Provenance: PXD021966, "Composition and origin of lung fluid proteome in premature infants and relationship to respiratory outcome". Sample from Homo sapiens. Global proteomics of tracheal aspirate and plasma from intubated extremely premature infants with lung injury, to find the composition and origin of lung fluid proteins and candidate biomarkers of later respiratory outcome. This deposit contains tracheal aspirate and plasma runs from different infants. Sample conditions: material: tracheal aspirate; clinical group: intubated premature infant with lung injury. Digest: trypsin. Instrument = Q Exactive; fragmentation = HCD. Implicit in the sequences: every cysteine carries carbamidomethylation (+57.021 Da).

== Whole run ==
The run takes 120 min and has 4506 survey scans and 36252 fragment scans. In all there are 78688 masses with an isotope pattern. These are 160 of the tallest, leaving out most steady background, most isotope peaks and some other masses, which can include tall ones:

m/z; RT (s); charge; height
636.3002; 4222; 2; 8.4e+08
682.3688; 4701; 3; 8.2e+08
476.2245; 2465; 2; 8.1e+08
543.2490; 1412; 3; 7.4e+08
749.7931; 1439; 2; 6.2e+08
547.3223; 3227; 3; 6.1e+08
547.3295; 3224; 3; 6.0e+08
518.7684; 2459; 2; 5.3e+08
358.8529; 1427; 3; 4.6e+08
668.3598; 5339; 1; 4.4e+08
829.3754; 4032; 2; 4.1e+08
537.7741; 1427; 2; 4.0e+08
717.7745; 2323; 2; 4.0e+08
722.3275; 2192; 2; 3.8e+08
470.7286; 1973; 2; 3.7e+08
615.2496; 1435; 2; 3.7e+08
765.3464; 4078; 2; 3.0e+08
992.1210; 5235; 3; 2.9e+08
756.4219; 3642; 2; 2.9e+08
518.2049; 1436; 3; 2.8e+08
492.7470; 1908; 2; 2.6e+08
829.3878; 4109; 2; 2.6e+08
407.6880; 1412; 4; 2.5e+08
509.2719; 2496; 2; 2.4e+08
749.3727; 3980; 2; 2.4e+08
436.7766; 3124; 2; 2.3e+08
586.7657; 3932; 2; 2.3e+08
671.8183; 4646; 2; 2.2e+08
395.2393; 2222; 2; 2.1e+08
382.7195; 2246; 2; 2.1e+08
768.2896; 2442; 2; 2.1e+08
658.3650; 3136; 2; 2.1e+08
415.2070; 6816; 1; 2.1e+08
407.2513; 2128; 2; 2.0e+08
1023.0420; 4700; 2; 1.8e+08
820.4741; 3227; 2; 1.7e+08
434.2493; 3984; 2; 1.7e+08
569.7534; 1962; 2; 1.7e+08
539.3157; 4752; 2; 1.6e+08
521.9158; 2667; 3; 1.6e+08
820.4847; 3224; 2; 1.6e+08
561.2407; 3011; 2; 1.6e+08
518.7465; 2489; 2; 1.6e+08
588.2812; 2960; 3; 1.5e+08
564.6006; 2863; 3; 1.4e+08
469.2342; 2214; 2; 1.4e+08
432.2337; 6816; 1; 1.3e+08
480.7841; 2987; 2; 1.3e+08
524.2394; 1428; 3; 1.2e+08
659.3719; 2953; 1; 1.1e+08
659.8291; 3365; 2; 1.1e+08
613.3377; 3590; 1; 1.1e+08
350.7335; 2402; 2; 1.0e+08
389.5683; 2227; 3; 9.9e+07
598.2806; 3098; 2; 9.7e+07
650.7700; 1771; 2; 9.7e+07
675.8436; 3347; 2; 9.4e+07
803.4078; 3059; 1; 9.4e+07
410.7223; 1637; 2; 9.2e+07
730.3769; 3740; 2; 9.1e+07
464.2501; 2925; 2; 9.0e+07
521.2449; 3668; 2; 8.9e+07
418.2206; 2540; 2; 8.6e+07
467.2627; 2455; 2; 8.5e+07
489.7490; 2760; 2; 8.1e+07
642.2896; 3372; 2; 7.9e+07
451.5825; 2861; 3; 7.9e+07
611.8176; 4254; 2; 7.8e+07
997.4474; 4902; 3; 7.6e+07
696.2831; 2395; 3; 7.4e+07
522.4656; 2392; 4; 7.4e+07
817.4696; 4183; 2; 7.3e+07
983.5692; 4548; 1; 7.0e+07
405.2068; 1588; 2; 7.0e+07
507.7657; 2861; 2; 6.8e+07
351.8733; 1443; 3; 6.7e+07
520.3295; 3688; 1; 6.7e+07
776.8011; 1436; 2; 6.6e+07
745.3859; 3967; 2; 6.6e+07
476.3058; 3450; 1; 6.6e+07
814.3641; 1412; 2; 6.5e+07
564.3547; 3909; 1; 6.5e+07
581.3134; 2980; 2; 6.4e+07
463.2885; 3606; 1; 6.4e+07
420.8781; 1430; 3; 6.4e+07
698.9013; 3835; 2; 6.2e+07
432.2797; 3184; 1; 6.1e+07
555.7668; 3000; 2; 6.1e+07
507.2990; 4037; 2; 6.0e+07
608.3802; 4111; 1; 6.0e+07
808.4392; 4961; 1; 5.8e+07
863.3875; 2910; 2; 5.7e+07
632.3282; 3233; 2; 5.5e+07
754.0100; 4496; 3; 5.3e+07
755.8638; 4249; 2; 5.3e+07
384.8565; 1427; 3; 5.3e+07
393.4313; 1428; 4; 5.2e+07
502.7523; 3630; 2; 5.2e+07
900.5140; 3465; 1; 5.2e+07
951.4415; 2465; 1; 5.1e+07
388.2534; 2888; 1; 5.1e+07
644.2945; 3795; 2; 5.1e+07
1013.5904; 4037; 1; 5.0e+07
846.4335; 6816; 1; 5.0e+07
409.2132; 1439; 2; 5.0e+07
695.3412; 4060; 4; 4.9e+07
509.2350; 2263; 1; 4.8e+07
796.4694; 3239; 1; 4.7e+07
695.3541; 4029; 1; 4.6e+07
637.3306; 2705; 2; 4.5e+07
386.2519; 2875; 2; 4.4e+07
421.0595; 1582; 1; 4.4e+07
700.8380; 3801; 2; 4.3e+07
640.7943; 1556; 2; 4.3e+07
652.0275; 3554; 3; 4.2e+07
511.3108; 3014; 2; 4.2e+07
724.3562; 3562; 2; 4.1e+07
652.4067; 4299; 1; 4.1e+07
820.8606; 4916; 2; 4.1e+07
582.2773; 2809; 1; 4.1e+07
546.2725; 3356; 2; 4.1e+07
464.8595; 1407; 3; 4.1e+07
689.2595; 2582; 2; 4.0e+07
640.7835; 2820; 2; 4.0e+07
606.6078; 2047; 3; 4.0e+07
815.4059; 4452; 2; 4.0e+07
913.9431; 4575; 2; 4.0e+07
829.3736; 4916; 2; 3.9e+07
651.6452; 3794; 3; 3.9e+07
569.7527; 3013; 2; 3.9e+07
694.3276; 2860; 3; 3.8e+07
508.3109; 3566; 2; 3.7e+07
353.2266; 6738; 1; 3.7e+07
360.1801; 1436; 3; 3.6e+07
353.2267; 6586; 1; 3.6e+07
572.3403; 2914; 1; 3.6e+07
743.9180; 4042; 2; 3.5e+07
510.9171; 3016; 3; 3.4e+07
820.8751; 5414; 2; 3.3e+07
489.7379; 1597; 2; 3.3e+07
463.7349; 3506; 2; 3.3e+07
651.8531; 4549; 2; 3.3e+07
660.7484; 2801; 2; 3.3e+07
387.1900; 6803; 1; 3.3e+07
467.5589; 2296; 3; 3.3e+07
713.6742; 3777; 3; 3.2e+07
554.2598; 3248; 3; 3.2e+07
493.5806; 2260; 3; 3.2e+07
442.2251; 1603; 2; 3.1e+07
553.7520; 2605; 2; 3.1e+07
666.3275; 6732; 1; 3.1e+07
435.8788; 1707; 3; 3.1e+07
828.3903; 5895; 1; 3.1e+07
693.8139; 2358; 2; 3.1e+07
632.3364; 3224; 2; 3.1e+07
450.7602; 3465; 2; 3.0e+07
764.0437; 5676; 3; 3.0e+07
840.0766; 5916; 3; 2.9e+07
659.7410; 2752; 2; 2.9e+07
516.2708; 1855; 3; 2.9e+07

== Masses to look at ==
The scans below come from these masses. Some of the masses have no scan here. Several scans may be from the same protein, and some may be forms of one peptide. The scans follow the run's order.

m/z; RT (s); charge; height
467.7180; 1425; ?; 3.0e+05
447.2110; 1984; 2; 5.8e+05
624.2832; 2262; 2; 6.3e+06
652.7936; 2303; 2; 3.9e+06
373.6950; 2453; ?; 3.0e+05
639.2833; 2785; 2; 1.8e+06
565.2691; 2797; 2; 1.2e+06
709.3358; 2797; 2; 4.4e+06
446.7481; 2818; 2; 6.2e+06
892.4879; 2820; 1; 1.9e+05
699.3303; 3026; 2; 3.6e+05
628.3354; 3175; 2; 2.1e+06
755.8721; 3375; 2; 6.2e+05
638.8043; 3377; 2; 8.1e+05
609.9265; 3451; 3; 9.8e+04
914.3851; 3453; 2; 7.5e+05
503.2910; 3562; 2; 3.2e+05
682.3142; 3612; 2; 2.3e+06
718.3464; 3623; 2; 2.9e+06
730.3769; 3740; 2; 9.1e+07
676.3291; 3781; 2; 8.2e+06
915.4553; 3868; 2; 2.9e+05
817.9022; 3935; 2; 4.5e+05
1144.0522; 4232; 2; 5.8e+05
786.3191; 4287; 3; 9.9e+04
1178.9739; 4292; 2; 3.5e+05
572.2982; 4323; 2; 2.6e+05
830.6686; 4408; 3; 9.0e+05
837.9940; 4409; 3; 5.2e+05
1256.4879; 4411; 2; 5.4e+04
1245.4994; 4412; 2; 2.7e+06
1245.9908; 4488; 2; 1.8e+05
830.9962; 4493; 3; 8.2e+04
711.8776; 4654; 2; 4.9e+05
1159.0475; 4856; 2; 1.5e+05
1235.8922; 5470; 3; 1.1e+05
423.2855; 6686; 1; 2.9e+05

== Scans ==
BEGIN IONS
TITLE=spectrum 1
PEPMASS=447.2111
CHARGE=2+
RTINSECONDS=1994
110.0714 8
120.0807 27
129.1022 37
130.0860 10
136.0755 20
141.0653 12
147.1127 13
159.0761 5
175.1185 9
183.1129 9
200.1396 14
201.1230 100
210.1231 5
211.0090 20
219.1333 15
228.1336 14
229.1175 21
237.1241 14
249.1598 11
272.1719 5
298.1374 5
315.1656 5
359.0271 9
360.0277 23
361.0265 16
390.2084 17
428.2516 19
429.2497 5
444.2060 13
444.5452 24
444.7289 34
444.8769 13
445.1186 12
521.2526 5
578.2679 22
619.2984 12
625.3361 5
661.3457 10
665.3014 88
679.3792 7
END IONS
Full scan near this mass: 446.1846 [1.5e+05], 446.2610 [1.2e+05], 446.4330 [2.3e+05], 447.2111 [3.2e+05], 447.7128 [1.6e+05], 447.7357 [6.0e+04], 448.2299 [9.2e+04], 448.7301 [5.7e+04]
Peak annotations:
mz,ion
175.1185,y1 +R
390.2084,y4 +SGA
521.2526,y5 +M
578.2679,y6 +G
665.3014,y7 +S
229.1175,b2 +DL
298.1374,b3-H2O
201.1230,a2
Peptide call: DLSGMSGAR
P(correct): 99%

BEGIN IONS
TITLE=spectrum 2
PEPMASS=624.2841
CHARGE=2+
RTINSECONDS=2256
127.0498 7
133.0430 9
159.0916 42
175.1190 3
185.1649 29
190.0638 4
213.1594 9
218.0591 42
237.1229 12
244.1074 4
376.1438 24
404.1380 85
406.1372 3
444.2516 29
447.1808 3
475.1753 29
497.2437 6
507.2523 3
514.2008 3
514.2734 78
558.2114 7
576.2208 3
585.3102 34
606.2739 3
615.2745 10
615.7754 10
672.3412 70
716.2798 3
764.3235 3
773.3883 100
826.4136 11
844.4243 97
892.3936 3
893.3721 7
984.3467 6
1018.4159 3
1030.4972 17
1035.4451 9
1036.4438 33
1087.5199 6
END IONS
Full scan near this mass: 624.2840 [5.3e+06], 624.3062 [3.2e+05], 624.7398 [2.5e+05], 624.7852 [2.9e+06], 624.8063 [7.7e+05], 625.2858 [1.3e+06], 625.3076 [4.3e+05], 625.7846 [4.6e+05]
Peak annotations:
mz,ion
175.1190,y1 +R
514.2734,y5
585.3102,y6 +A
672.3412,y7 +S
773.3883,y8 +T
844.4243,y9 +A
1030.4972,y10 +W
1087.5199,y11 +G
218.0591,b2 +CG
404.1380,b3 +W
475.1753,b4 +A
576.2208,b5 +T
497.2437,y5-NH3
826.4136,y9-H2O
558.2114,b5-H2O
716.2798,b7-H2O
133.0430,a1
190.0638,a2
376.1438,a3
447.1808,a4
615.2745,precursor-H2O²⁺
615.7754,precursor-NH3²⁺
244.1074,int GW
159.0916,immonium W
Peptide call: CGWATSAPGNAR
P(correct): 99%

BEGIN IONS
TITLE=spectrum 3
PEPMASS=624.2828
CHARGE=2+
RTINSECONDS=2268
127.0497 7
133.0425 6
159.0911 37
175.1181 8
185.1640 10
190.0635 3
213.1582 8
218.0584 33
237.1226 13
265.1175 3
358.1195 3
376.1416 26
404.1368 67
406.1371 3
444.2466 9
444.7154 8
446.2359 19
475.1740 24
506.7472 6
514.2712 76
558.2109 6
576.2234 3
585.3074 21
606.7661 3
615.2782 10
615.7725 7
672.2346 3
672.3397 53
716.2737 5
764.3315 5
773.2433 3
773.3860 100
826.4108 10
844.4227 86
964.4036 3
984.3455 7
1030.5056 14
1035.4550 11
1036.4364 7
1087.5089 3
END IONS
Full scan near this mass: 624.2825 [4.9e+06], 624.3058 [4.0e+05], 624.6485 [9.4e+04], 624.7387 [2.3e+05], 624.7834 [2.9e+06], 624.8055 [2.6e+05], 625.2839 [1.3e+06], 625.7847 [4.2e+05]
Same precursor as scan 2 and at about the same time. Recurring here: scan 2's b5, y1, y5, y6, y7, y8, y9 and y10.
Peak annotations:
mz,ion
175.1181,y1 +R
514.2712,y5
585.3074,y6 +A
672.3397,y7 +S
773.3860,y8 +T
844.4227,y9 +A
1030.5056,y10 +W
218.0584,b2 +CG
404.1368,b3 +W
475.1740,b4 +A
576.2234,b5 +T
826.4108,y9-H2O
506.7472,y10-H2O²⁺
558.2109,b5-H2O
716.2737,b7-H2O
133.0425,a1
190.0635,a2
376.1416,a3
615.2782,precursor-H2O²⁺
615.7725,precursor-NH3²⁺
159.0911,immonium W
Peptide call: CGWATSAPGNAR
P(correct): 99%

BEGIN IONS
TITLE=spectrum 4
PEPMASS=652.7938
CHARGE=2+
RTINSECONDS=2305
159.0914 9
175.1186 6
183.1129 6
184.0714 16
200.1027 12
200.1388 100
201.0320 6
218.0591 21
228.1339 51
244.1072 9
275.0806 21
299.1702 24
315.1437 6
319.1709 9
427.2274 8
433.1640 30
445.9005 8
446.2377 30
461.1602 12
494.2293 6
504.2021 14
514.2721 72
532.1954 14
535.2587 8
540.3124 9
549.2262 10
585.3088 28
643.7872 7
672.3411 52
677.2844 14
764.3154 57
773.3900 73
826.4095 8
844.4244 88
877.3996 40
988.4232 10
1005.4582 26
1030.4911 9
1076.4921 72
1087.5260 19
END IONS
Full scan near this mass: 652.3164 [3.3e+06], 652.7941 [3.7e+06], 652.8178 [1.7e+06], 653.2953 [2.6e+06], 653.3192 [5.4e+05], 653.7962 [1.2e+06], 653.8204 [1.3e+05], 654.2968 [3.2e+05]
Against scan 2, this peptide measures about 57.02 Da heavier. Recurring here: scan 2's y1, y5, y6, y7, y8, y9 and y11. Moved by the same mass: scan 2's b2 to 275.0806 (b3 here), b3 to 461.1602 (b4 here), b4 to 532.1954 (b5 here).
Peak annotations:
mz,ion
175.1186,y1 +R
514.2721,y5
585.3088,y6 +A
672.3411,y7 +S
773.3900,y8 +T
844.4244,y9 +A
1087.5260,y11 +GW
218.0591,b2 +GC
275.0806,b3 +G
461.1602,b4 +W
532.1954,b5 +A
826.4095,y9-H2O
535.2587,y11-H2O²⁺
433.1640,a4
504.2021,a5
643.7872,precursor-H2O²⁺
244.1072,int GW
315.1437,int GWA
159.0914,immonium W
Peptide call: GCGWATSAPGNAR
P(correct): 99%

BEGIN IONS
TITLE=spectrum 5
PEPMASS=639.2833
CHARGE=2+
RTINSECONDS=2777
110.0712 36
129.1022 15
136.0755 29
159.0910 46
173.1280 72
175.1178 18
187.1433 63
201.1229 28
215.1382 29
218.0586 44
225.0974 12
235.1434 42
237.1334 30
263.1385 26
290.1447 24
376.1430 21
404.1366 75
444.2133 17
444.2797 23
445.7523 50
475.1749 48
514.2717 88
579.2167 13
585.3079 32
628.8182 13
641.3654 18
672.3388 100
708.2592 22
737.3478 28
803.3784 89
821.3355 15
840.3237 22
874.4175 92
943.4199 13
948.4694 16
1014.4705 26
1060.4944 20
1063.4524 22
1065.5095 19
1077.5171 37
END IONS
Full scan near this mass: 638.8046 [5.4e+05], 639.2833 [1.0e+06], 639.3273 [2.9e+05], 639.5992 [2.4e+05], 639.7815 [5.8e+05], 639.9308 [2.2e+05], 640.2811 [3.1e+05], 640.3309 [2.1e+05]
Peak annotations:
mz,ion
175.1178,y1 +R
514.2717,y5
585.3079,y6 +A
672.3388,y7 +S
803.3784,y8 +M
874.4175,y9 +A
1060.4944,y10 +W
218.0586,b2 +CG
404.1366,b3 +W
475.1749,b4 +A
376.1430,a3
159.0910,immonium W
Peptide call: CGWAMSAPGNAR
P(correct): 99%

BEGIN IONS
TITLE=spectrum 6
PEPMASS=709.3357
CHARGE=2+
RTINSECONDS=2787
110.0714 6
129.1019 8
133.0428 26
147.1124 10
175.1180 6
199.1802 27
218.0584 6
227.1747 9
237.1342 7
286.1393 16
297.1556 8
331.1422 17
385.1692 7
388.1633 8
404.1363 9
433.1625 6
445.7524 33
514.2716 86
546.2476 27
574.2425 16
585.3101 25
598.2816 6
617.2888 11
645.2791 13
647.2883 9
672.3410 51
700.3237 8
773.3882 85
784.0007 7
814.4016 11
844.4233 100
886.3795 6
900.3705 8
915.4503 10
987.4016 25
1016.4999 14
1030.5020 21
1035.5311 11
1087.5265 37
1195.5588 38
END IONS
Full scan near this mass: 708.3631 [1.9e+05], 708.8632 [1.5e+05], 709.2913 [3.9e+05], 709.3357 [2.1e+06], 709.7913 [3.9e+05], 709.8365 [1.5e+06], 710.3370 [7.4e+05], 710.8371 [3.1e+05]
Against scan 4, the neutral mass is about 113.08 Da heavier. Recurring here: scan 4's y1, y5, y6, y7, y8, y9 and y11. Moved by the same mass: that scan's b2 to 331.1422 (b3 here), b3 to 388.1633 (b4 here), b4 to 574.2425 (b5 here), b5 to 645.2791 (b6 here).
Peak annotations:
mz,ion
175.1180,y1 +R
514.2716,y5
585.3101,y6 +A
672.3410,y7 +S
773.3882,y8 +T
844.4233,y9 +A
1030.5020,y10 +W
1087.5265,y11 +G
331.1422,b3 +LGC
388.1633,b4 +G
574.2425,b5 +W
645.2791,b6 +A
886.3795,b9-H2O
546.2476,a5
617.2888,a6
700.3237,precursor-H2O²⁺
218.0584,int GC
404.1363,int CGW
133.0428,immonium C(cam)
Peptide call: LGCGWATSAPGNAR
P(correct): 99%

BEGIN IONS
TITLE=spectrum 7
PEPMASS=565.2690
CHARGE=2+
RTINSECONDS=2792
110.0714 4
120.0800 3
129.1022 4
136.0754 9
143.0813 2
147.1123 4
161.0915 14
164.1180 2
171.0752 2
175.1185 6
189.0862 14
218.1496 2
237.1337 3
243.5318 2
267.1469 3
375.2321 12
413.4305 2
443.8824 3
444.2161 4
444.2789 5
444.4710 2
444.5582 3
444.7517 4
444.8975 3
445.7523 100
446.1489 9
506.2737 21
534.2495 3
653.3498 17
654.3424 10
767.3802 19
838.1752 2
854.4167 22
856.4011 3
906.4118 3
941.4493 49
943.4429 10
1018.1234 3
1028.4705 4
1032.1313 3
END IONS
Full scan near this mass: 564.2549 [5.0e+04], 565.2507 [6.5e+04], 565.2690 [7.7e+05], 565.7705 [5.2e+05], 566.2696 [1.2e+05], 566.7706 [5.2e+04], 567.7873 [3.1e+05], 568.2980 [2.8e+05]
Peak annotations:
mz,ion
175.1185,y1 +R
375.2321,y3 +SI
506.2737,y4 +M
653.3498,y5 +F
767.3802,y6 +N
854.4167,y7 +S
941.4493,y8 +S
1028.4705,y9 +S
189.0862,b2 +TS
171.0752,b2-H2O
161.0915,a2
120.0800,immonium F
Peptide call: TSSSNFMSIR
P(correct): 99%

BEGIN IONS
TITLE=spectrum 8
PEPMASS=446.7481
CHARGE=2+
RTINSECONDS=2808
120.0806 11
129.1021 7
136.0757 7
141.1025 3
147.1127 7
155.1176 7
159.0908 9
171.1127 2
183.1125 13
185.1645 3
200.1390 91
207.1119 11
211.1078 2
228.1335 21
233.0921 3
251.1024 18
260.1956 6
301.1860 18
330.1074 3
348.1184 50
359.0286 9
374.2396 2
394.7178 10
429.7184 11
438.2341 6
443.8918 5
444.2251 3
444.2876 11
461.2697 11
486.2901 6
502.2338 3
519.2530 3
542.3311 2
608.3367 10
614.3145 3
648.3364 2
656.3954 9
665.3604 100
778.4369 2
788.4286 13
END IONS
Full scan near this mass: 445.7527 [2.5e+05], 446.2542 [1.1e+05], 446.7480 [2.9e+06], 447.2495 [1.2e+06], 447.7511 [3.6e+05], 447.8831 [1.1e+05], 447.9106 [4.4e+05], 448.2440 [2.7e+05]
Peak annotations:
mz,ion
147.1127,y1 +K
260.1956,y2 +L
374.2396,y3 +N
461.2697,y4 +S
608.3367,y5 +F
665.3604,y6 +G
778.4369,y7 +L
228.1335,b2 +NL
519.2530,b5 +GFS
129.1021,y1-H2O
648.3364,y6-NH3
211.1078,b2-NH3
200.1390,a2
438.2341,precursor-NH3²⁺
171.1127,int LG
120.0806,immonium F
Peptide call: NLGFSNLK
P(correct): 99%

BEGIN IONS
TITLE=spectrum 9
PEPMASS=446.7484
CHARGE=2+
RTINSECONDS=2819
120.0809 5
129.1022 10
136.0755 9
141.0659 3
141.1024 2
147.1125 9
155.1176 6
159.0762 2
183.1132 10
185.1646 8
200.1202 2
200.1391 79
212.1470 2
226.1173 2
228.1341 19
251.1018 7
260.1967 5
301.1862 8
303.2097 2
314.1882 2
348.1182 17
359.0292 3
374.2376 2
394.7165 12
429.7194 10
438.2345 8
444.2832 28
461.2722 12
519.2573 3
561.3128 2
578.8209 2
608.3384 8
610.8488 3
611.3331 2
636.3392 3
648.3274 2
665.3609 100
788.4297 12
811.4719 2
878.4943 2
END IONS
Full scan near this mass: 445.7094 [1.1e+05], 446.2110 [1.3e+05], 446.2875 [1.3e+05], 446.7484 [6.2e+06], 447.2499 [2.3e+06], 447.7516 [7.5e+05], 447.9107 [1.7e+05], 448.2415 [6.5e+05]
The same precursor as scan 8 and at about the same time. The peaks in common include scan 8's b2, b5, y1, y2, y3, y4, y5 and y6.
Peak annotations:
mz,ion
147.1125,y1 +K
260.1967,y2 +L
374.2376,y3 +N
461.2722,y4 +S
608.3384,y5 +F
665.3609,y6 +G
228.1341,b2 +NL
519.2573,b5 +GFS
129.1022,y1-H2O
200.1391,a2
438.2345,precursor-NH3²⁺
120.0809,immonium F
Peptide call: NLGFSNLK
P(correct): 99%

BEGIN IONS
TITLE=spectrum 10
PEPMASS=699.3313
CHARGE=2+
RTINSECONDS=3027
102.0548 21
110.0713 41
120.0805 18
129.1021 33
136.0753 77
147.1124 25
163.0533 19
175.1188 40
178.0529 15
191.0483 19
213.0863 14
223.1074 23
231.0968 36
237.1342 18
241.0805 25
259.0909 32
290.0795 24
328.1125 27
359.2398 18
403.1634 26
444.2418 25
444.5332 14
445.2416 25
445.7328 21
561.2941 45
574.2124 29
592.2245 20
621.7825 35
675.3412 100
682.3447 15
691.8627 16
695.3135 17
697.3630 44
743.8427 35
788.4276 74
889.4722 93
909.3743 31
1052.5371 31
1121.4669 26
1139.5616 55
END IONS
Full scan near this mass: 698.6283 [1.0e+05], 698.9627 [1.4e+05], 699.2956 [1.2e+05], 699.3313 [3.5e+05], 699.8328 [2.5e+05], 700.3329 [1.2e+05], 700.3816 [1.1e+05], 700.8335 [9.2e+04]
Peak annotations:
mz,ion
175.1188,y1 +R
359.2398,y3 +LA
561.2941,y5 +SD
675.3412,y6 +N
788.4276,y7 +L
889.4722,y8 +T
445.2416,y8²⁺
1052.5371,y9 +Y
1139.5616,y10 +S
259.0909,b2 +EE
241.0805,b2-H2O
328.1125,b3-H2O
592.2245,b5-H2O
102.0548,a1
231.0968,a2
136.0753,immonium Y
Peptide call: EESYTLNSDLAR
P(correct): 99%

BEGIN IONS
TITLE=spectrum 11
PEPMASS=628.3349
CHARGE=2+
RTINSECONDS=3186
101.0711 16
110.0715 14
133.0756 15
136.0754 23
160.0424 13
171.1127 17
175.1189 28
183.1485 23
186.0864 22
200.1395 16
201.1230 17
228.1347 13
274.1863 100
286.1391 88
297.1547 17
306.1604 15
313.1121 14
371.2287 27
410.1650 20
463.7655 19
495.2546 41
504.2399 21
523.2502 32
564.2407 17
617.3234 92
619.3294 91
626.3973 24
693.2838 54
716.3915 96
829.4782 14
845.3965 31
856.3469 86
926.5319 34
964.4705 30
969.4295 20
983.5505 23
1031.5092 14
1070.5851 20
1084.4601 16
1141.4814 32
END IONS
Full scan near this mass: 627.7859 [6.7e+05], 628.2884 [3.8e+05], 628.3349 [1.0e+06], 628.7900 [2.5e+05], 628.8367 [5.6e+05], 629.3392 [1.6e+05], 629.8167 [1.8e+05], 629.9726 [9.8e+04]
Peak annotations:
mz,ion
175.1189,y1 +R
274.1863,y2 +V
504.2399,y4 +DD
617.3234,y5 +L
716.3915,y6 +V
829.4782,y7 +I
926.5319,y8 +P
463.7655,y8²⁺
983.5505,y9 +G
1070.5851,y10 +S
186.0864,b2 +QG
313.1121,b4-NH3
410.1650,b5-NH3
523.2502,b6-NH3
964.4705,b10-H2O
101.0711,a1
619.3294,precursor-H2O²⁺
Peptide call: QGSGPIVLDDVR
P(correct): 99%

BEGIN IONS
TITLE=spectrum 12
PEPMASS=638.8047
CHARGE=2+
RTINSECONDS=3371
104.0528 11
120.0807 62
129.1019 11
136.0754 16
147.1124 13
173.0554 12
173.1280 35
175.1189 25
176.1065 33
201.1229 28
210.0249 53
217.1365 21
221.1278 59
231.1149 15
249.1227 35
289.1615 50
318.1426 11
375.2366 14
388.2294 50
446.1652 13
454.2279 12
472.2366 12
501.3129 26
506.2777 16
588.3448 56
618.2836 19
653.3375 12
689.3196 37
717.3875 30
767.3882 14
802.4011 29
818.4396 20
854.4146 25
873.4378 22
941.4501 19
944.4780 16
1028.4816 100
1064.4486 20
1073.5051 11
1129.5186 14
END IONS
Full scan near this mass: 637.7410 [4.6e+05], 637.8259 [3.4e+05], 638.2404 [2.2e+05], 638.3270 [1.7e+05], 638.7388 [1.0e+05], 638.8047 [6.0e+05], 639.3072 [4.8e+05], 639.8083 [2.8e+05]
Compared with scan 7, the neutral mass is about 147.07 Da heavier. Recurring here: scan 7's y1, y3, y4, y5, y6, y7, y8 and y9.
Peak annotations:
mz,ion
175.1189,y1 +R
375.2366,y3 +SI
506.2777,y4 +M
653.3375,y5 +F
767.3882,y6 +N
854.4146,y7 +S
941.4501,y8 +S
1028.4816,y9 +S
1129.5186,y10 +T
249.1227,b2 +FT
231.1149,b2-H2O
318.1426,b3-H2O
221.1278,a2
173.1280,int SI-CO
201.1229,int SI
104.0528,immonium M
120.0807,immonium F
Peptide call: FTSSSNFMSIR
P(correct): 99%

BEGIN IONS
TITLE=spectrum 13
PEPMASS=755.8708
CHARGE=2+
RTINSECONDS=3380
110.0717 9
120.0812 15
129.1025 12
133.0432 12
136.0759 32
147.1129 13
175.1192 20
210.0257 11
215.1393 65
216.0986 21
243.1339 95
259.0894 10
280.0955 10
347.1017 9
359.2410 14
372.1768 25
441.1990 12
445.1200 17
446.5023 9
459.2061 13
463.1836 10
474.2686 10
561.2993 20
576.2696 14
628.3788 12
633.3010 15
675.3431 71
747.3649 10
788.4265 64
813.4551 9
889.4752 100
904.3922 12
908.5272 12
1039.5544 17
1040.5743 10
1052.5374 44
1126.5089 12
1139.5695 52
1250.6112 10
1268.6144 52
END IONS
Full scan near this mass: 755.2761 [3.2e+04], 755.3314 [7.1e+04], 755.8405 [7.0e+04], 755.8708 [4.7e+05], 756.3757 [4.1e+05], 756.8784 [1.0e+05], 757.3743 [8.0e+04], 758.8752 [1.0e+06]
Relative to scan 10, the neutral mass is about 113.08 Da heavier. Recurring here: that scan's y1, y3, y5, y6, y7, y8, y9 and y10. Moved by the same mass: scan 10's b2 to 372.1768 (b3 here).
Peak annotations:
mz,ion
175.1192,y1 +R
359.2410,y3 +LA
474.2686,y4 +D
561.2993,y5 +S
675.3431,y6 +N
788.4265,y7 +L
889.4752,y8 +T
1052.5374,y9 +Y
1139.5695,y10 +S
1268.6144,y11 +E
243.1339,b2 +LE
372.1768,b3 +E
459.2061,b4 +S
1250.6112,y11-H2O
441.1990,b4-H2O
215.1393,a2
747.3649,precursor-NH3²⁺
136.0759,immonium Y
Peptide call: LEESYTLNSDLAR
P(correct): 99%

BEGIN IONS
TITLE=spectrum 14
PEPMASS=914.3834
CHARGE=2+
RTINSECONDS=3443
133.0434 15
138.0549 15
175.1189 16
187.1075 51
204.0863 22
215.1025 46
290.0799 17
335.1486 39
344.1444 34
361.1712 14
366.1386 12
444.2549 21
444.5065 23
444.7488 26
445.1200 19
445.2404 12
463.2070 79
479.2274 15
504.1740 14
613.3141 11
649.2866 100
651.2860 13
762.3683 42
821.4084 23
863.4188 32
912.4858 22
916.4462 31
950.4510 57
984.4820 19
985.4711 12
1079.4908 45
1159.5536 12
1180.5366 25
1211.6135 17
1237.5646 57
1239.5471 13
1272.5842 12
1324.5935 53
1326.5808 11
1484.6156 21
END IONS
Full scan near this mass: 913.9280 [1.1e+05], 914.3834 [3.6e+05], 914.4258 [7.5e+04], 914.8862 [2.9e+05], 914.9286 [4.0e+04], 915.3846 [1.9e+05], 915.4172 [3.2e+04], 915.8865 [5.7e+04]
Peak annotations:
mz,ion
175.1189,y1 +R
335.1486,y2 +C
463.2070,y3 +Q
649.2866,y4 +W
762.3683,y5 +L
863.4188,y6 +T
950.4510,y7 +S
1079.4908,y8 +E
1180.5366,y9 +T
1237.5646,y10 +G
1324.5935,y11 +S
1484.6156,y12 +C
215.1025,b2 +DV
344.1444,b3 +E
504.1740,b4 +C
187.1075,a2
290.0799,int EC
133.0434,immonium C(cam)
Peptide call: DVECSGTESTLWQCR
P(correct): 99%

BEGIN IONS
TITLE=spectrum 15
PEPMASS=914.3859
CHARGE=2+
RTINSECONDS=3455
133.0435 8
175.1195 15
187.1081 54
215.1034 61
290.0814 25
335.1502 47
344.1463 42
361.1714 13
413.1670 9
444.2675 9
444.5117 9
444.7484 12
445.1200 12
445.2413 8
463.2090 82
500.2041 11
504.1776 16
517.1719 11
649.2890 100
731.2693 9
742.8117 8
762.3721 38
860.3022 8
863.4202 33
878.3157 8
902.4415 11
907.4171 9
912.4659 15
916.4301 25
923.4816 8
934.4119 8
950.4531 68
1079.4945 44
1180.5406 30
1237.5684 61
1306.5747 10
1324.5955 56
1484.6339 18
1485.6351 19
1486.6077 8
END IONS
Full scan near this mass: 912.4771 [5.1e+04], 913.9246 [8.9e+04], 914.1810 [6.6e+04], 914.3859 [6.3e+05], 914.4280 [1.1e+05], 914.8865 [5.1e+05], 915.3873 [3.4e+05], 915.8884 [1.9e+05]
Same precursor as scan 14 and at about the same time. Recurring here: scan 14's y5, y6, y7, y8, y9, y10, y11 and y12.
Peak annotations:
mz,ion
175.1195,y1 +R
335.1502,y2 +C
463.2090,y3 +Q
649.2890,y4 +W
762.3721,y5 +L
863.4202,y6 +T
950.4531,y7 +S
1079.4945,y8 +E
1180.5406,y9 +T
1237.5684,y10 +G
1324.5955,y11 +S
1484.6339,y12 +C
742.8117,y12²⁺
215.1034,b2 +DV
344.1463,b3 +E
504.1776,b4 +C
878.3157,b8
1306.5747,y11-H2O
731.2693,b7-H2O
860.3022,b8-H2O
187.1081,a2
290.0814,int EC
133.0435,immonium C(cam)
1485.6351,y12 isotope
Peptide call: DVECSGTESTLWQCR
P(correct): 99%

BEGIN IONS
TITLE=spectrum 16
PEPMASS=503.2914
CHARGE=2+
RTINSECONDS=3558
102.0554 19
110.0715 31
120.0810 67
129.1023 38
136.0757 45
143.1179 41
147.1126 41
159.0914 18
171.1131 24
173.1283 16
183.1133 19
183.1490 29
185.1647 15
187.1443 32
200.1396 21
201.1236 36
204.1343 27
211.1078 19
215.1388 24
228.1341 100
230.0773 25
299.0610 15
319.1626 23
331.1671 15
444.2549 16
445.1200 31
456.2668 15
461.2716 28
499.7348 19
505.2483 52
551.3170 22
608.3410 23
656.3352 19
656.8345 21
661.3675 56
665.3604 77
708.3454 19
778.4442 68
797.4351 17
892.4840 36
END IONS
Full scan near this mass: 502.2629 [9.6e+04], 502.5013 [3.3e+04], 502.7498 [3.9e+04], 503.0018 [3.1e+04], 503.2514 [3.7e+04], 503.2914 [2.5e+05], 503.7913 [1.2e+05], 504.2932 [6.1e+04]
Compared with scan 9, this peptide measures about 113.09 Da heavier. Shared peaks include scan 9's y1, y4, y5 and y6.
Peak annotations:
mz,ion
147.1126,y1 +K
461.2716,y4 +SNL
608.3410,y5 +F
665.3604,y6 +G
778.4442,y7 +L
892.4840,y8 +N
228.1341,b2 +IN
129.1023,y1-H2O
211.1078,b2-NH3
200.1396,a2
120.0810,immonium F
Peptide call: INLGFSNLK
P(correct): 99%

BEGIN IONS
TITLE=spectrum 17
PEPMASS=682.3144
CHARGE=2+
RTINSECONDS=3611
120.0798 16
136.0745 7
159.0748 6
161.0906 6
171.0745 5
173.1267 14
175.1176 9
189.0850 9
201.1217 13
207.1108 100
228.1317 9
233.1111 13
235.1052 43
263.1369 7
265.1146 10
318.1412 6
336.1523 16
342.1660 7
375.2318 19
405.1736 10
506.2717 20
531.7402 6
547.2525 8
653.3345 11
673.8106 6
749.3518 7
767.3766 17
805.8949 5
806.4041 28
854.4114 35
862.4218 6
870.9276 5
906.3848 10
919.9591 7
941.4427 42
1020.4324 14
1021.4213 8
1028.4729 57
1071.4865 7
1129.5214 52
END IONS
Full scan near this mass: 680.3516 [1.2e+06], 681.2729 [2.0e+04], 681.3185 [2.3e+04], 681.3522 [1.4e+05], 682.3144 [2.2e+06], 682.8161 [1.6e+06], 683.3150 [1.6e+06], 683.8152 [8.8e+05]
Compared with scan 12, this peptide measures about 87.02 Da heavier. Recurring here: that scan's y3, y4, y5, y6, y7, y8, y9 and y10.
Peak annotations:
mz,ion
175.1176,y1 +R
375.2318,y3 +SI
506.2717,y4 +M
653.3345,y5 +F
767.3766,y6 +N
854.4114,y7 +S
941.4427,y8 +S
1028.4729,y9 +S
1129.5214,y10 +T
235.1052,b2 +SF
336.1523,b3 +T
318.1412,b3-H2O
405.1736,b4-H2O
207.1108,a2
161.0906,int TS-CO
171.0745,int TS-H2O
173.1267,int SI-CO
189.0850,int TS
201.1217,int SI
120.0798,immonium F
Peptide call: SFTSSSNFMSIR
P(correct): 99%

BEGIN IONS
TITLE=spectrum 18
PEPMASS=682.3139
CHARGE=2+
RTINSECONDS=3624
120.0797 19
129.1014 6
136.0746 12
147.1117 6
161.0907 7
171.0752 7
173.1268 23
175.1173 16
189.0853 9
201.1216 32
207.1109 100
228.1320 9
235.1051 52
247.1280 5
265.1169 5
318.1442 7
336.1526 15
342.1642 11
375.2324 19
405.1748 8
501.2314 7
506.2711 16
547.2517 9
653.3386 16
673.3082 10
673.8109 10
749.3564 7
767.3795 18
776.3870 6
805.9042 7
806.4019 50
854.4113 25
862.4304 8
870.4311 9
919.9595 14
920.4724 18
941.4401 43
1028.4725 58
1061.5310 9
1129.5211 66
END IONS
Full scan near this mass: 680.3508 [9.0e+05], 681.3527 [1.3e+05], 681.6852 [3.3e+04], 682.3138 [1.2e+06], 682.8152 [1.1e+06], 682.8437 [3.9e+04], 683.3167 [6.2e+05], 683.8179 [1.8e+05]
The same precursor as scan 17 and at about the same time. The peaks in common include scan 17's y3, y4, y5, y6, y7, y8, y9 and y10.
Peak annotations:
mz,ion
175.1173,y1 +R
375.2324,y3 +SI
506.2711,y4 +M
653.3386,y5 +F
767.3795,y6 +N
854.4113,y7 +S
941.4401,y8 +S
1028.4725,y9 +S
1129.5211,y10 +T
235.1051,b2 +SF
336.1526,b3 +T
318.1442,b3-H2O
405.1748,b4-H2O
207.1109,a2
673.3082,precursor-H2O²⁺
161.0907,int TS-CO
171.0752,int TS-H2O
173.1268,int SI-CO
189.0853,int TS
201.1216,int SI
120.0797,immonium F
673.8109,precursor-H2O²⁺ isotope
Peptide call: SFTSSSNFMSIR
P(correct): 99%

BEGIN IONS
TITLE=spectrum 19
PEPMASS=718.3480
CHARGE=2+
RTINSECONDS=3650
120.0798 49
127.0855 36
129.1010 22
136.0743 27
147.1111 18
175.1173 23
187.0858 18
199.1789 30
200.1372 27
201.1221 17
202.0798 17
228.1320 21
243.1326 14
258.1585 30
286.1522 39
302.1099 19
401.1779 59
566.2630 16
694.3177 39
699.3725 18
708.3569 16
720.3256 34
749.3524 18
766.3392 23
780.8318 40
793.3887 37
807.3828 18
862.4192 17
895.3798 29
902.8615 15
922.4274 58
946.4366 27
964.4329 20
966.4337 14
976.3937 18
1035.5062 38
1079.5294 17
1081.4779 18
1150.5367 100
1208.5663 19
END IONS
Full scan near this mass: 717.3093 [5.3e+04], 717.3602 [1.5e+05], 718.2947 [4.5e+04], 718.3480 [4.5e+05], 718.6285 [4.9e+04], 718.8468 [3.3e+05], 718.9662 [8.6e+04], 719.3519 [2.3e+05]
Peak annotations:
mz,ion
175.1173,y1 +R
566.2630,y4 +NNY
694.3177,y5 +Q
793.3887,y6 +V
922.4274,y7 +E
1035.5062,y8 +I
1150.5367,y9 +D
286.1522,b2 +VW
401.1779,b3 +D
1081.4779,b9-NH3
258.1585,a2
200.1372,int VQ-CO
228.1320,int VQ
243.1326,int IE
302.1099,int WD
136.0743,immonium Y
Peptide call: VWDIEVQNNYR
P(correct): 99%

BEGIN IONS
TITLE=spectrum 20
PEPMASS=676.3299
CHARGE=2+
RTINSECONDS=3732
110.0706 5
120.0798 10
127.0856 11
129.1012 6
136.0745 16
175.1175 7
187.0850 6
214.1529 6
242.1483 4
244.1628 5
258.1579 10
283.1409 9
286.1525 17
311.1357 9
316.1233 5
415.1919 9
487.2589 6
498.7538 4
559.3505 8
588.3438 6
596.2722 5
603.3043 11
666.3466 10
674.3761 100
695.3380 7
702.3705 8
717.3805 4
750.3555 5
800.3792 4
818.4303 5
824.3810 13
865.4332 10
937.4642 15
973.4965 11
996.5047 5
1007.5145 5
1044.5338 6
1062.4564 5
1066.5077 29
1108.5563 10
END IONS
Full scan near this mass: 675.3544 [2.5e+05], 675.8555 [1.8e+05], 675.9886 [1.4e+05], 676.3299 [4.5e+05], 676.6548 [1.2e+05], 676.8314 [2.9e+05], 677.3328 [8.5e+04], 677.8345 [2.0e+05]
Peak annotations:
mz,ion
175.1175,y1 +R
596.2722,y5
695.3380,y6 +V
824.3810,y7 +E
937.4642,y8 +I
1066.5077,y9 +E
286.1525,b2 +VW
415.1919,b3 +E
258.1579,a2
136.0745,immonium Y
Peptide call: VWEIEVNSGYR
P(correct): 99%

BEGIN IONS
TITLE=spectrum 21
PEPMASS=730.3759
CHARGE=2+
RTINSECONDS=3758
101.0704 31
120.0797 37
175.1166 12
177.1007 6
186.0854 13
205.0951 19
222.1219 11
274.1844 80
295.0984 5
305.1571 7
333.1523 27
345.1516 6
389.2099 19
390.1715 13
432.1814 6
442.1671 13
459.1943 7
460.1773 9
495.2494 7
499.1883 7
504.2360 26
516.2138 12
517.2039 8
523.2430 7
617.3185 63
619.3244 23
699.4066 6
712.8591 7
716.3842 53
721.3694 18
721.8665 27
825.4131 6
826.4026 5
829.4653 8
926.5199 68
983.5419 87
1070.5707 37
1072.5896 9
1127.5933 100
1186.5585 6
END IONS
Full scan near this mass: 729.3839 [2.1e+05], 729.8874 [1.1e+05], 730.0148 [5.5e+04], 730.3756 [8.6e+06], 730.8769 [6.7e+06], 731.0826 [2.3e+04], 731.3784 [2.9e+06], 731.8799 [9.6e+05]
Against scan 11, this peptide measures about 204.08 Da heavier. The peaks in common include scan 11's y2, y4, y5, y6, y7, y8, y9 and y10. Moved by the same mass: that scan's b2 to 390.1715 (b4 here).
Peak annotations:
mz,ion
175.1166,y1 +R
274.1844,y2 +V
389.2099,y3 +D
504.2360,y4 +D
617.3185,y5 +L
716.3842,y6 +V
829.4653,y7 +I
926.5199,y8 +P
983.5419,y9 +G
1070.5707,y10 +S
1127.5933,y11 +G
205.0951,b2 +FG
333.1523,b3 +Q
390.1715,b4 +G
1186.5585,b12
619.3244,y12-H2O²⁺
459.1943,b5-H2O
460.1773,b5-NH3
516.2138,b6-H2O
825.4131,b9-H2O
826.4026,b9-NH3
177.1007,a2
305.1571,a3
721.3694,precursor-H2O²⁺
186.0854,int GQ
101.0704,immonium Q
120.0797,immonium F
721.8665,precursor-H2O²⁺ isotope
Peptide call: FGQGSGPIVLDDVR
P(correct): 99%

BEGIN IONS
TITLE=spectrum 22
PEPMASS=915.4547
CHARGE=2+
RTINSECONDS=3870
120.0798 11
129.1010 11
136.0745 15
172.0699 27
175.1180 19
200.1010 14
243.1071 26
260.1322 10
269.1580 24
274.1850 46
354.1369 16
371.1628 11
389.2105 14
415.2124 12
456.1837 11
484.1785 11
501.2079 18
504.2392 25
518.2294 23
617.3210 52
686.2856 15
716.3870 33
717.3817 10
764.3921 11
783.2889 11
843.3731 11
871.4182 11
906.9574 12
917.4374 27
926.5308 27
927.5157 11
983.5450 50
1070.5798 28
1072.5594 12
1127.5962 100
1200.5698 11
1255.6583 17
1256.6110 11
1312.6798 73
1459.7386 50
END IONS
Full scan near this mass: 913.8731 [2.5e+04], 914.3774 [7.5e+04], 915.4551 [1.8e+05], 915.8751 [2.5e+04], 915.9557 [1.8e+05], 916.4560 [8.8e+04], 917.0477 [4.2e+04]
Compared with scan 21, this peptide measures about 370.16 Da heavier. Recurring here: scan 21's y3, y4, y5, y6, y8, y9, y10 and y11.
Peak annotations:
mz,ion
175.1180,y1 +R
274.1850,y2 +V
389.2105,y3 +D
504.2392,y4 +D
617.3210,y5 +L
716.3870,y6 +V
926.5308,y8 +PI
983.5450,y9 +G
1070.5798,y10 +S
1127.5962,y11 +G
1255.6583,y12 +Q
1312.6798,y13 +G
1459.7386,y14 +F
172.0699,b2 +GN
243.1071,b3 +A
371.1628,b4 +Q
518.2294,b5 +F
354.1369,b4-NH3
501.2079,b5-NH3
686.2856,b7-NH3
200.1010,int AQ
120.0798,immonium F
Peptide call: GNAQFGQGSGPIVLDDVR
P(correct): 99%

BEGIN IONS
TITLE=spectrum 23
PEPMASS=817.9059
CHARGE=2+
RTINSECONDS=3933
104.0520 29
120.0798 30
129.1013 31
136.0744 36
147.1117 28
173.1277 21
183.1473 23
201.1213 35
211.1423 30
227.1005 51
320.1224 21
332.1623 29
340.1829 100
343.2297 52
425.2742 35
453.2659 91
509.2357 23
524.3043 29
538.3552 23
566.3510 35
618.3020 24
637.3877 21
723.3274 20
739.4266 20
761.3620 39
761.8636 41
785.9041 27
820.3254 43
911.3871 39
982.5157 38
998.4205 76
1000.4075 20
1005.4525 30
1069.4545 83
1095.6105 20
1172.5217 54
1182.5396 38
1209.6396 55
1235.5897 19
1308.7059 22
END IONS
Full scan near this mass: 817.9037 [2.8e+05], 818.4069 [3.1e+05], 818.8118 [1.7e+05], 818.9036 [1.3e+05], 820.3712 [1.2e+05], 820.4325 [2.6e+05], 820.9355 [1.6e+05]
Peak annotations:
mz,ion
147.1117,y1 +K
509.2357,y4 +NM[+15.9949]T
723.3274,y6 +VD
911.3871,y8 +GM
998.4205,y9 +S
1069.4545,y10 +A
1182.5396,y11 +L
761.3620,y14²⁺ +PEL
211.1423,b2 +IP
340.1829,b3 +E
453.2659,b4 +L
566.3510,b5 +L
637.3877,b6 +A
129.1013,y1-H2O
1005.4525,y10-CH4SO
183.1473,a2
425.2742,a4
538.3552,a5
785.9041,precursor-CH4SO²⁺
227.1005,int PE
524.3043,int PELLA
104.0520,immonium M
761.8636,y14²⁺ isotope
Peptide call: IPELLASGMVDNM[+15.9949]TK
P(correct): 99%

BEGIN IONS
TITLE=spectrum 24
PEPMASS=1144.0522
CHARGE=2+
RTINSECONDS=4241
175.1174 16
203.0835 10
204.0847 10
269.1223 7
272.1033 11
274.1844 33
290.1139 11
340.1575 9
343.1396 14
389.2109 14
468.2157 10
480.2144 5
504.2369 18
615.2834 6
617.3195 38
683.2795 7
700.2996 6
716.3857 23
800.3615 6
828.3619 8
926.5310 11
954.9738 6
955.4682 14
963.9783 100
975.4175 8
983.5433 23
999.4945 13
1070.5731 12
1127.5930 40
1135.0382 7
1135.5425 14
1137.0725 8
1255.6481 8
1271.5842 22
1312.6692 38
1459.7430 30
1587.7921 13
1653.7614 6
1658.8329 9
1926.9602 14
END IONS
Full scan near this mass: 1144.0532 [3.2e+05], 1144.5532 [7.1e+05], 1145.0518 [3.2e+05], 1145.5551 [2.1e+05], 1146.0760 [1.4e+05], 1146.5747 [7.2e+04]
Compared with scan 22, the neutral mass is about 457.19 Da heavier. Shared peaks include that scan's y5, y6, y9, y10, y11, y12, y13 and y14. Moved by the same mass: that scan's b3 to 700.2996 (b8 here), b4 to 828.3619 (b9 here), b5 to 975.4175 (b10 here).
Peak annotations:
mz,ion
175.1174,y1 +R
274.1844,y2 +V
389.2109,y3 +D
504.2369,y4 +D
617.3195,y5 +L
716.3857,y6 +V
983.5433,y9 +GPI
1070.5731,y10 +S
1127.5930,y11 +G
1255.6481,y12 +Q
1312.6692,y13 +G
1459.7430,y14 +F
1587.7921,y15 +Q
1658.8329,y16 +A
1926.9602,y19 +PGN
963.9783,y19²⁺
999.4945,y20²⁺ +A
203.0835,b2 +AM
290.1139,b3 +S
700.2996,b8
828.3619,b9 +Q
975.4175,b10 +F
954.9738,y19-H2O²⁺
955.4682,y19-NH3²⁺
272.1033,b3-H2O
343.1396,b4-H2O
683.2795,b8-NH3
1653.7614,b18-NH3
800.3615,a9
1135.0382,precursor-H2O²⁺
1135.5425,precursor-NH3²⁺
269.1223,int PGN
340.1575,int APGN
468.2157,int PGNAQ
615.2834,int PGNAQF
Peptide call: AMSAPGNAQFGQGSGPIVLDDVR
P(correct): 99%

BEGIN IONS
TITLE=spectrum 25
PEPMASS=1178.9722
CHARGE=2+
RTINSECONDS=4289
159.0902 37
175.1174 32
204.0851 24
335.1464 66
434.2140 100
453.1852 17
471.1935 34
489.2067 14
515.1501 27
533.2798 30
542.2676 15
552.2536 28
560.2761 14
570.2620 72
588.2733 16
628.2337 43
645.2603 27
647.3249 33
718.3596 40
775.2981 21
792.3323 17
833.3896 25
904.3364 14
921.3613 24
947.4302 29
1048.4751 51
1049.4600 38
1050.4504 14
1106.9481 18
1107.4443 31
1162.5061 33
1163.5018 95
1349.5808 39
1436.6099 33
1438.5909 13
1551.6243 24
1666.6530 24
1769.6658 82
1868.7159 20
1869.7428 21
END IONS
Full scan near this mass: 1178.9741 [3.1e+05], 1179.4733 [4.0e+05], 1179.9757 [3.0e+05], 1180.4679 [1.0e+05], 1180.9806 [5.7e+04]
Peak annotations:
mz,ion
175.1174,y1 +R
335.1464,y2 +C
434.2140,y3 +V
533.2798,y4 +V
647.3249,y5 +N
718.3596,y6 +A
833.3896,y7 +D
947.4302,y8 +N
1048.4751,y9 +T
1163.5018,y10 +D
1349.5808,y11 +W
1436.6099,y12 +S
1551.6243,y13 +D
1666.6530,y14 +D
159.0902,immonium W
Peptide call: SWGTVCDDSWDTNDANVVCR
P(correct): 99%

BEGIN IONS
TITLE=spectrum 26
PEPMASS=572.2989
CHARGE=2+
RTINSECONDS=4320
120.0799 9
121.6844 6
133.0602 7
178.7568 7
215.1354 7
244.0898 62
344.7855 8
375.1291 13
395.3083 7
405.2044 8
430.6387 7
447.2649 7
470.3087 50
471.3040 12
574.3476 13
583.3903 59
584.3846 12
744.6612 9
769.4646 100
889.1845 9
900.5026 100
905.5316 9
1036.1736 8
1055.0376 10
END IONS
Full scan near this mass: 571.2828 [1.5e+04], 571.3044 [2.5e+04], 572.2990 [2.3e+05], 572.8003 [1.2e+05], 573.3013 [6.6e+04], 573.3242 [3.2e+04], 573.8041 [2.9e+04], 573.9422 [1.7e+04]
Peak annotations:
mz,ion
470.3087,y4
583.3903,y5 +L
769.4646,y6 +W
900.5026,y7 +M
244.0898,b2 +DQ
375.1291,b3 +M
Peptide call: DQMWLPVVR
P(correct): 99%

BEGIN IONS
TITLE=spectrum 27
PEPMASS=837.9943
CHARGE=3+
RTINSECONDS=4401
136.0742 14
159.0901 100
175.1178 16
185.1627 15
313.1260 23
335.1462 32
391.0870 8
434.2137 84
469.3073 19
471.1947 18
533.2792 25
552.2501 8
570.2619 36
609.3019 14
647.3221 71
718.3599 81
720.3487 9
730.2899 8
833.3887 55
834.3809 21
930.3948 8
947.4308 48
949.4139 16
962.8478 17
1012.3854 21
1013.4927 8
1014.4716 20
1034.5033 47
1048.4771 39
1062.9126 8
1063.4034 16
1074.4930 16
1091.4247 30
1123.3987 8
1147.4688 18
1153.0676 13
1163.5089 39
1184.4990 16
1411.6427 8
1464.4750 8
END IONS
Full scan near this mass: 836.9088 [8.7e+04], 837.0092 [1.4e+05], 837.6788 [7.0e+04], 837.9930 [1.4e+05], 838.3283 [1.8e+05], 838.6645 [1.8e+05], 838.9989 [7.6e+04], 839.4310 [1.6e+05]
Peak annotations:
mz,ion
175.1178,y1 +R
335.1462,y2 +C
434.2137,y3 +V
533.2792,y4 +V
647.3221,y5 +N
718.3599,y6 +A
833.3887,y7 +D
947.4308,y8 +N
1048.4771,y9 +T
1163.5089,y10 +D
962.8478,y15²⁺
1012.3854,y16²⁺ +V
1062.9126,y17²⁺ +T
1091.4247,y18²⁺ +G
930.3948,y8-NH3
313.1260,b3-H2O
471.1947,b5-H2O
570.2619,b6-H2O
730.2899,b7-H2O
136.0742,immonium Y
159.0901,immonium W
Peptide call: GSWGTVCDDYWDTNDANVVCR plus a sodium ion in place of a proton (+21.982 Da), site not determined
P(correct): 90%

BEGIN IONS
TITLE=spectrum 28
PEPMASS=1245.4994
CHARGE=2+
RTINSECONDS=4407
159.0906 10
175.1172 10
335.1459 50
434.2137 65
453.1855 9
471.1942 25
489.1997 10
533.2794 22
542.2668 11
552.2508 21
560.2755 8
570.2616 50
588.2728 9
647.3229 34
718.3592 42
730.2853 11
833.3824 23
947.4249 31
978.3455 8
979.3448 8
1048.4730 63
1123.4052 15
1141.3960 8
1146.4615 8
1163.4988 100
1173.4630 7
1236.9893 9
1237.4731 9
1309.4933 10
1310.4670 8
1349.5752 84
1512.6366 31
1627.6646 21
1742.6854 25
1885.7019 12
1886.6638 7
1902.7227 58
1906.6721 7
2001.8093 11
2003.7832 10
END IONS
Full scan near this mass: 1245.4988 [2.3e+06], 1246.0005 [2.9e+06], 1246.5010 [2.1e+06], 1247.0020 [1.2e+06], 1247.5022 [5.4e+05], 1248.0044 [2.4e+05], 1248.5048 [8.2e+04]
Relative to scan 27, this peptide measures about 21.98 Da lighter. Recurring here: scan 27's y3, y4, y5, y6, y7, y8, y9 and y10.
Peak annotations:
mz,ion
175.1172,y1 +R
335.1459,y2 +C
434.2137,y3 +V
533.2794,y4 +V
647.3229,y5 +N
718.3592,y6 +A
833.3824,y7 +D
947.4249,y8 +N
1048.4730,y9 +T
1163.4988,y10 +D
1349.5752,y11 +W
1512.6366,y12 +Y
1627.6646,y13 +D
1742.6854,y14 +D
1902.7227,y15 +C
1173.4630,y19²⁺
489.1997,b5
588.2728,b6 +V
978.3455,b9 +CDD
1146.4615,y10-NH3
1885.7019,y15-NH3
471.1942,b5-H2O
570.2616,b6-H2O
730.2853,b7-H2O
1123.4052,b10-H2O
560.2755,a6
1236.9893,precursor-NH3²⁺
159.0906,immonium W
979.3448,b9 isotope
Peptide call: GSWGTVCDDYWDTNDANVVCR
P(correct): 99%

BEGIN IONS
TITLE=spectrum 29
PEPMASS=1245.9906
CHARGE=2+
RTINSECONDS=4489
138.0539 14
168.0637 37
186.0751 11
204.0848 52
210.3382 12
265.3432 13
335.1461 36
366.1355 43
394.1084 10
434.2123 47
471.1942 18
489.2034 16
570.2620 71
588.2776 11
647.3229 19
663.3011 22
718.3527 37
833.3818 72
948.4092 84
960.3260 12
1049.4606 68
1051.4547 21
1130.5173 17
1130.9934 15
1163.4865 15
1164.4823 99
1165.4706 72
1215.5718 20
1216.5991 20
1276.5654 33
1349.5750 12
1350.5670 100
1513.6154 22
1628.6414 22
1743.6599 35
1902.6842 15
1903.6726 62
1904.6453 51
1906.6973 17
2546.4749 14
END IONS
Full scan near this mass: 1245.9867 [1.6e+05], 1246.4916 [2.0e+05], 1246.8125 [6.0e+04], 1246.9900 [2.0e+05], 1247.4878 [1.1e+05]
Against scan 28, the neutral mass is about 0.98 Da heavier. The peaks in common include scan 28's b5, b6, y2, y3, y5, y6 and y7. Moved by the same mass: scan 28's y8 to 948.4092, y9 to 1049.4606, y10 to 1164.4823, y11 to 1350.5670, y12 to 1513.6154.
Peak annotations:
mz,ion
335.1461,y2 +CR
434.2123,y3 +V
647.3229,y5 +NV
718.3527,y6 +A
833.3818,y7 +D
948.4092,y8 +N[+0.9840]
1049.4606,y9 +T
1164.4823,y10 +D
1350.5670,y11 +W
1513.6154,y12 +Y
1628.6414,y13 +D
1743.6599,y14 +D
489.2034,b5
588.2776,b6 +V
471.1942,b5-H2O
570.2620,b6-H2O
960.3260,b9-H2O
Peptide call: GSWGTVCDDYWDTN[+0.9840]DANVVCR
P(correct): 99%

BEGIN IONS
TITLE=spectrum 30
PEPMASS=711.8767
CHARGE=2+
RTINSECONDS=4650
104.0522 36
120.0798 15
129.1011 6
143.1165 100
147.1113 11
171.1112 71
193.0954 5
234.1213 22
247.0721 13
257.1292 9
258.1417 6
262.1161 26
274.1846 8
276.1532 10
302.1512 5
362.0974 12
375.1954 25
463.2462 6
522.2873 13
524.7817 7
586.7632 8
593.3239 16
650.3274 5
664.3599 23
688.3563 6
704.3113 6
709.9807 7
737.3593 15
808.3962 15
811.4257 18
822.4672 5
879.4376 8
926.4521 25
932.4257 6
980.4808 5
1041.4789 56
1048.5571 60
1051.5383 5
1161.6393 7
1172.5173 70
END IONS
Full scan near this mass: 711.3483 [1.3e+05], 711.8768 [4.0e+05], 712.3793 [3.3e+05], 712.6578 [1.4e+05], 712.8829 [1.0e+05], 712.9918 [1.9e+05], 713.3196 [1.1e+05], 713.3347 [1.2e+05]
Peak annotations:
mz,ion
147.1113,y1 +K
463.2462,y4 +STQ
822.4672,y7 +FLV
1048.5571,y9 +PE
524.7817,y9²⁺
1161.6393,y10 +L
262.1161,b2 +NF
375.1954,b3 +L
129.1011,y1-H2O
258.1417,y2-NH3
234.1213,a2
120.0798,immonium F
Peptide call: NFLPEFLVSTQK
P(correct): 85%

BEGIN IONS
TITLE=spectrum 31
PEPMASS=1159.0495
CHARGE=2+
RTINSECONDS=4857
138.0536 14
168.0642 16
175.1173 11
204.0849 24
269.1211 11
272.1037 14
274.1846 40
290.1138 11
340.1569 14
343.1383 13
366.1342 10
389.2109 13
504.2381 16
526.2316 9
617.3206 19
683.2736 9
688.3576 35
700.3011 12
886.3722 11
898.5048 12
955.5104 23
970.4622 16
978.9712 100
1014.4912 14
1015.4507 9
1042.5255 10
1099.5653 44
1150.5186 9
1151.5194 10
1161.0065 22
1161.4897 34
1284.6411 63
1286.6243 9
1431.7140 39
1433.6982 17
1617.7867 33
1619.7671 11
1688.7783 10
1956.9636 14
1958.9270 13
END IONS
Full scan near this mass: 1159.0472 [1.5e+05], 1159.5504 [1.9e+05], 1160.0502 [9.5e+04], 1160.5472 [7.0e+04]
Peak annotations:
mz,ion
175.1173,y1 +R
274.1846,y2 +V
389.2109,y3 +D
504.2381,y4 +D
617.3206,y5 +L
688.3576,y6 +A
955.5104,y9 +GPI
1099.5653,y11 +GS
1284.6411,y13 +GQ
1431.7140,y14 +F
1617.7867,y15 +W
978.9712,y19²⁺
1014.4912,y20²⁺ +A
290.1138,b3 +AMS
700.3011,b8
886.3722,b9 +W
970.4622,y19-NH3²⁺
272.1037,b3-H2O
343.1383,b4-H2O
683.2736,b8-NH3
269.1211,int PGN
340.1569,int APGN
Peptide call: AMSAPGNAWFGQGSGPIALDDVR
P(correct): 99%

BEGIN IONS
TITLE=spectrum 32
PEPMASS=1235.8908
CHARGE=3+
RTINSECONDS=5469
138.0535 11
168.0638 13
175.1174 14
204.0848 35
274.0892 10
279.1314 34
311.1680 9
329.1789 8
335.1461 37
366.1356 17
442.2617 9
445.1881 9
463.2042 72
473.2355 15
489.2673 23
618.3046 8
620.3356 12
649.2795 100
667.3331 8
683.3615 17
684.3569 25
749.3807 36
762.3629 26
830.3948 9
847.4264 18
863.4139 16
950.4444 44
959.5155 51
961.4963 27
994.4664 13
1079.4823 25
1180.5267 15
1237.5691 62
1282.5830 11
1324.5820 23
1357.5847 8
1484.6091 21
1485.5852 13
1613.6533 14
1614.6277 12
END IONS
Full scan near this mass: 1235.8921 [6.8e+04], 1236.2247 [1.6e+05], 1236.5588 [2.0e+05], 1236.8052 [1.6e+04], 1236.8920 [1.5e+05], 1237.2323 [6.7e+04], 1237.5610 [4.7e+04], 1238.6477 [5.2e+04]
Compared with scan 15, this peptide measures about 1877.89 Da heavier. Recurring here: that scan's y4, y5, y6, y7, y8, y9, y11 and y12.
Peak annotations:
mz,ion
175.1174,y1 +R
335.1461,y2 +C
463.2042,y3 +Q
649.2795,y4 +W
762.3629,y5 +L
863.4139,y6 +T
950.4444,y7 +S
1079.4823,y8 +E
1180.5267,y9 +T
1324.5820,y11 +SG
1484.6091,y12 +C
1613.6533,y13 +E
329.1789,b4
442.2617,b5 +L
684.3569,b8 +GNA
847.4264,b9 +Y
1282.5830,b14
311.1680,b4-H2O
667.3331,b8-NH3
830.3948,b9-NH3
445.1881,int TLDD
Peptide call: AVSALGNAYFGSGSGPITLDDVECSGTESTLWQCR
P(correct): 99%

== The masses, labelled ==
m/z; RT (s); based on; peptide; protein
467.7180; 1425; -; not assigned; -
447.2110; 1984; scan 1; DLSGMSGAR; SERPINB1
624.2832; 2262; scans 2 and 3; CGWATSAPGNAR; DMBT1
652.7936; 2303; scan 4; GCGWATSAPGNAR; DMBT1
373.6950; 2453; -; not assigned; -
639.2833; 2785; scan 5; CGWAMSAPGNAR; DMBT1
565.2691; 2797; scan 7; TSSSNFMSIR; DMBT1
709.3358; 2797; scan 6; LGCGWATSAPGNAR; DMBT1
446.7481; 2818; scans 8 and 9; NLGFSNLK; DMBT1
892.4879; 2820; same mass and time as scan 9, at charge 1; NLGFSNLK; DMBT1
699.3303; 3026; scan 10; EESYTLNSDLAR; SERPINB1
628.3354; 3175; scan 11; QGSGPIVLDDVR; DMBT1
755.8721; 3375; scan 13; LEESYTLNSDLAR; SERPINB1
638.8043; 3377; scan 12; FTSSSNFMSIR; DMBT1
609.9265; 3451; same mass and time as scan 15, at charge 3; DVECSGTESTLWQCR; DMBT1
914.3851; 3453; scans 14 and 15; DVECSGTESTLWQCR; DMBT1
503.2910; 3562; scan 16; INLGFSNLK; DMBT1
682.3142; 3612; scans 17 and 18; SFTSSSNFMSIR; DMBT1
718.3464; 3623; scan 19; VWDIEVQNNYR; DMBT1
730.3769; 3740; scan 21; FGQGSGPIVLDDVR; DMBT1
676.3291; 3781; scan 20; VWEIEVNSGYR; DMBT1
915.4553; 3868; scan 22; GNAQFGQGSGPIVLDDVR; DMBT1
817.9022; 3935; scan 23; IPELLASGMVDNM[+15.9949]TK; SERPINB1
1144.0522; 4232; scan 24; AMSAPGNAQFGQGSGPIVLDDVR; DMBT1
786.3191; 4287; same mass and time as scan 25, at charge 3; SWGTVCDDSWDTNDANVVCR; DMBT1
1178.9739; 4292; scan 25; SWGTVCDDSWDTNDANVVCR; DMBT1
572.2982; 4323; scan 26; DQMWLPVVR; PGAM1 (or a close relative)
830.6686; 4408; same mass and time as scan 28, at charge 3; GSWGTVCDDYWDTNDANVVCR; DMBT1
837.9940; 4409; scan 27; GSWGTVCDDYWDTNDANVVCR + a sodium ion in place of a proton (+21.982 Da) (site open); DMBT1
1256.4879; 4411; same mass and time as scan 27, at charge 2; GSWGTVCDDYWDTNDANVVCR with a sodium ion in place of a proton (+21.982 Da) (unlocalised); DMBT1
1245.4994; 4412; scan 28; GSWGTVCDDYWDTNDANVVCR; DMBT1
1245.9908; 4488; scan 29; GSWGTVCDDYWDTN[+0.9840]DANVVCR; DMBT1
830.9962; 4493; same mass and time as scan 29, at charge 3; GSWGTVCDDYWDTN[+0.9840]DANVVCR; DMBT1
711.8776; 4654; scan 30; NFLPEFLVSTQK; SERPINB1
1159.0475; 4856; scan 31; AMSAPGNAWFGQGSGPIALDDVR; DMBT1
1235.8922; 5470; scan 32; AVSALGNAYFGSGSGPITLDDVECSGTESTLWQCR; DMBT1
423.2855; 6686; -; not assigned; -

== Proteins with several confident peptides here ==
- Scans 1, 10, 13, 23 and 30: 5 peptides of Leukocyte elastase inhibitor (SERPINB1, P30740). These scans cover residues 99-110, 144-158, 278-290 and 303-311 of its 379 residues.
- Scans 2, 3, 4, 5, 6, 7, 8, 9, 11, 12, 14, 15, 16, 17, 18, 19, 20, 21, 22, 24, 25, 27, 28, 29, 31 and 32: 20 peptides of Scavenger receptor cysteine-rich domain-containing protein DMBT1 (DMBT1, Q9UGM3). These scans cover residues 122-141, 148-170, 253-273, 280-302, 404-417, 1036-1047, 1793-1812, 1932-1966, 2035-2045 and 2087-2098 of its 2413 residues.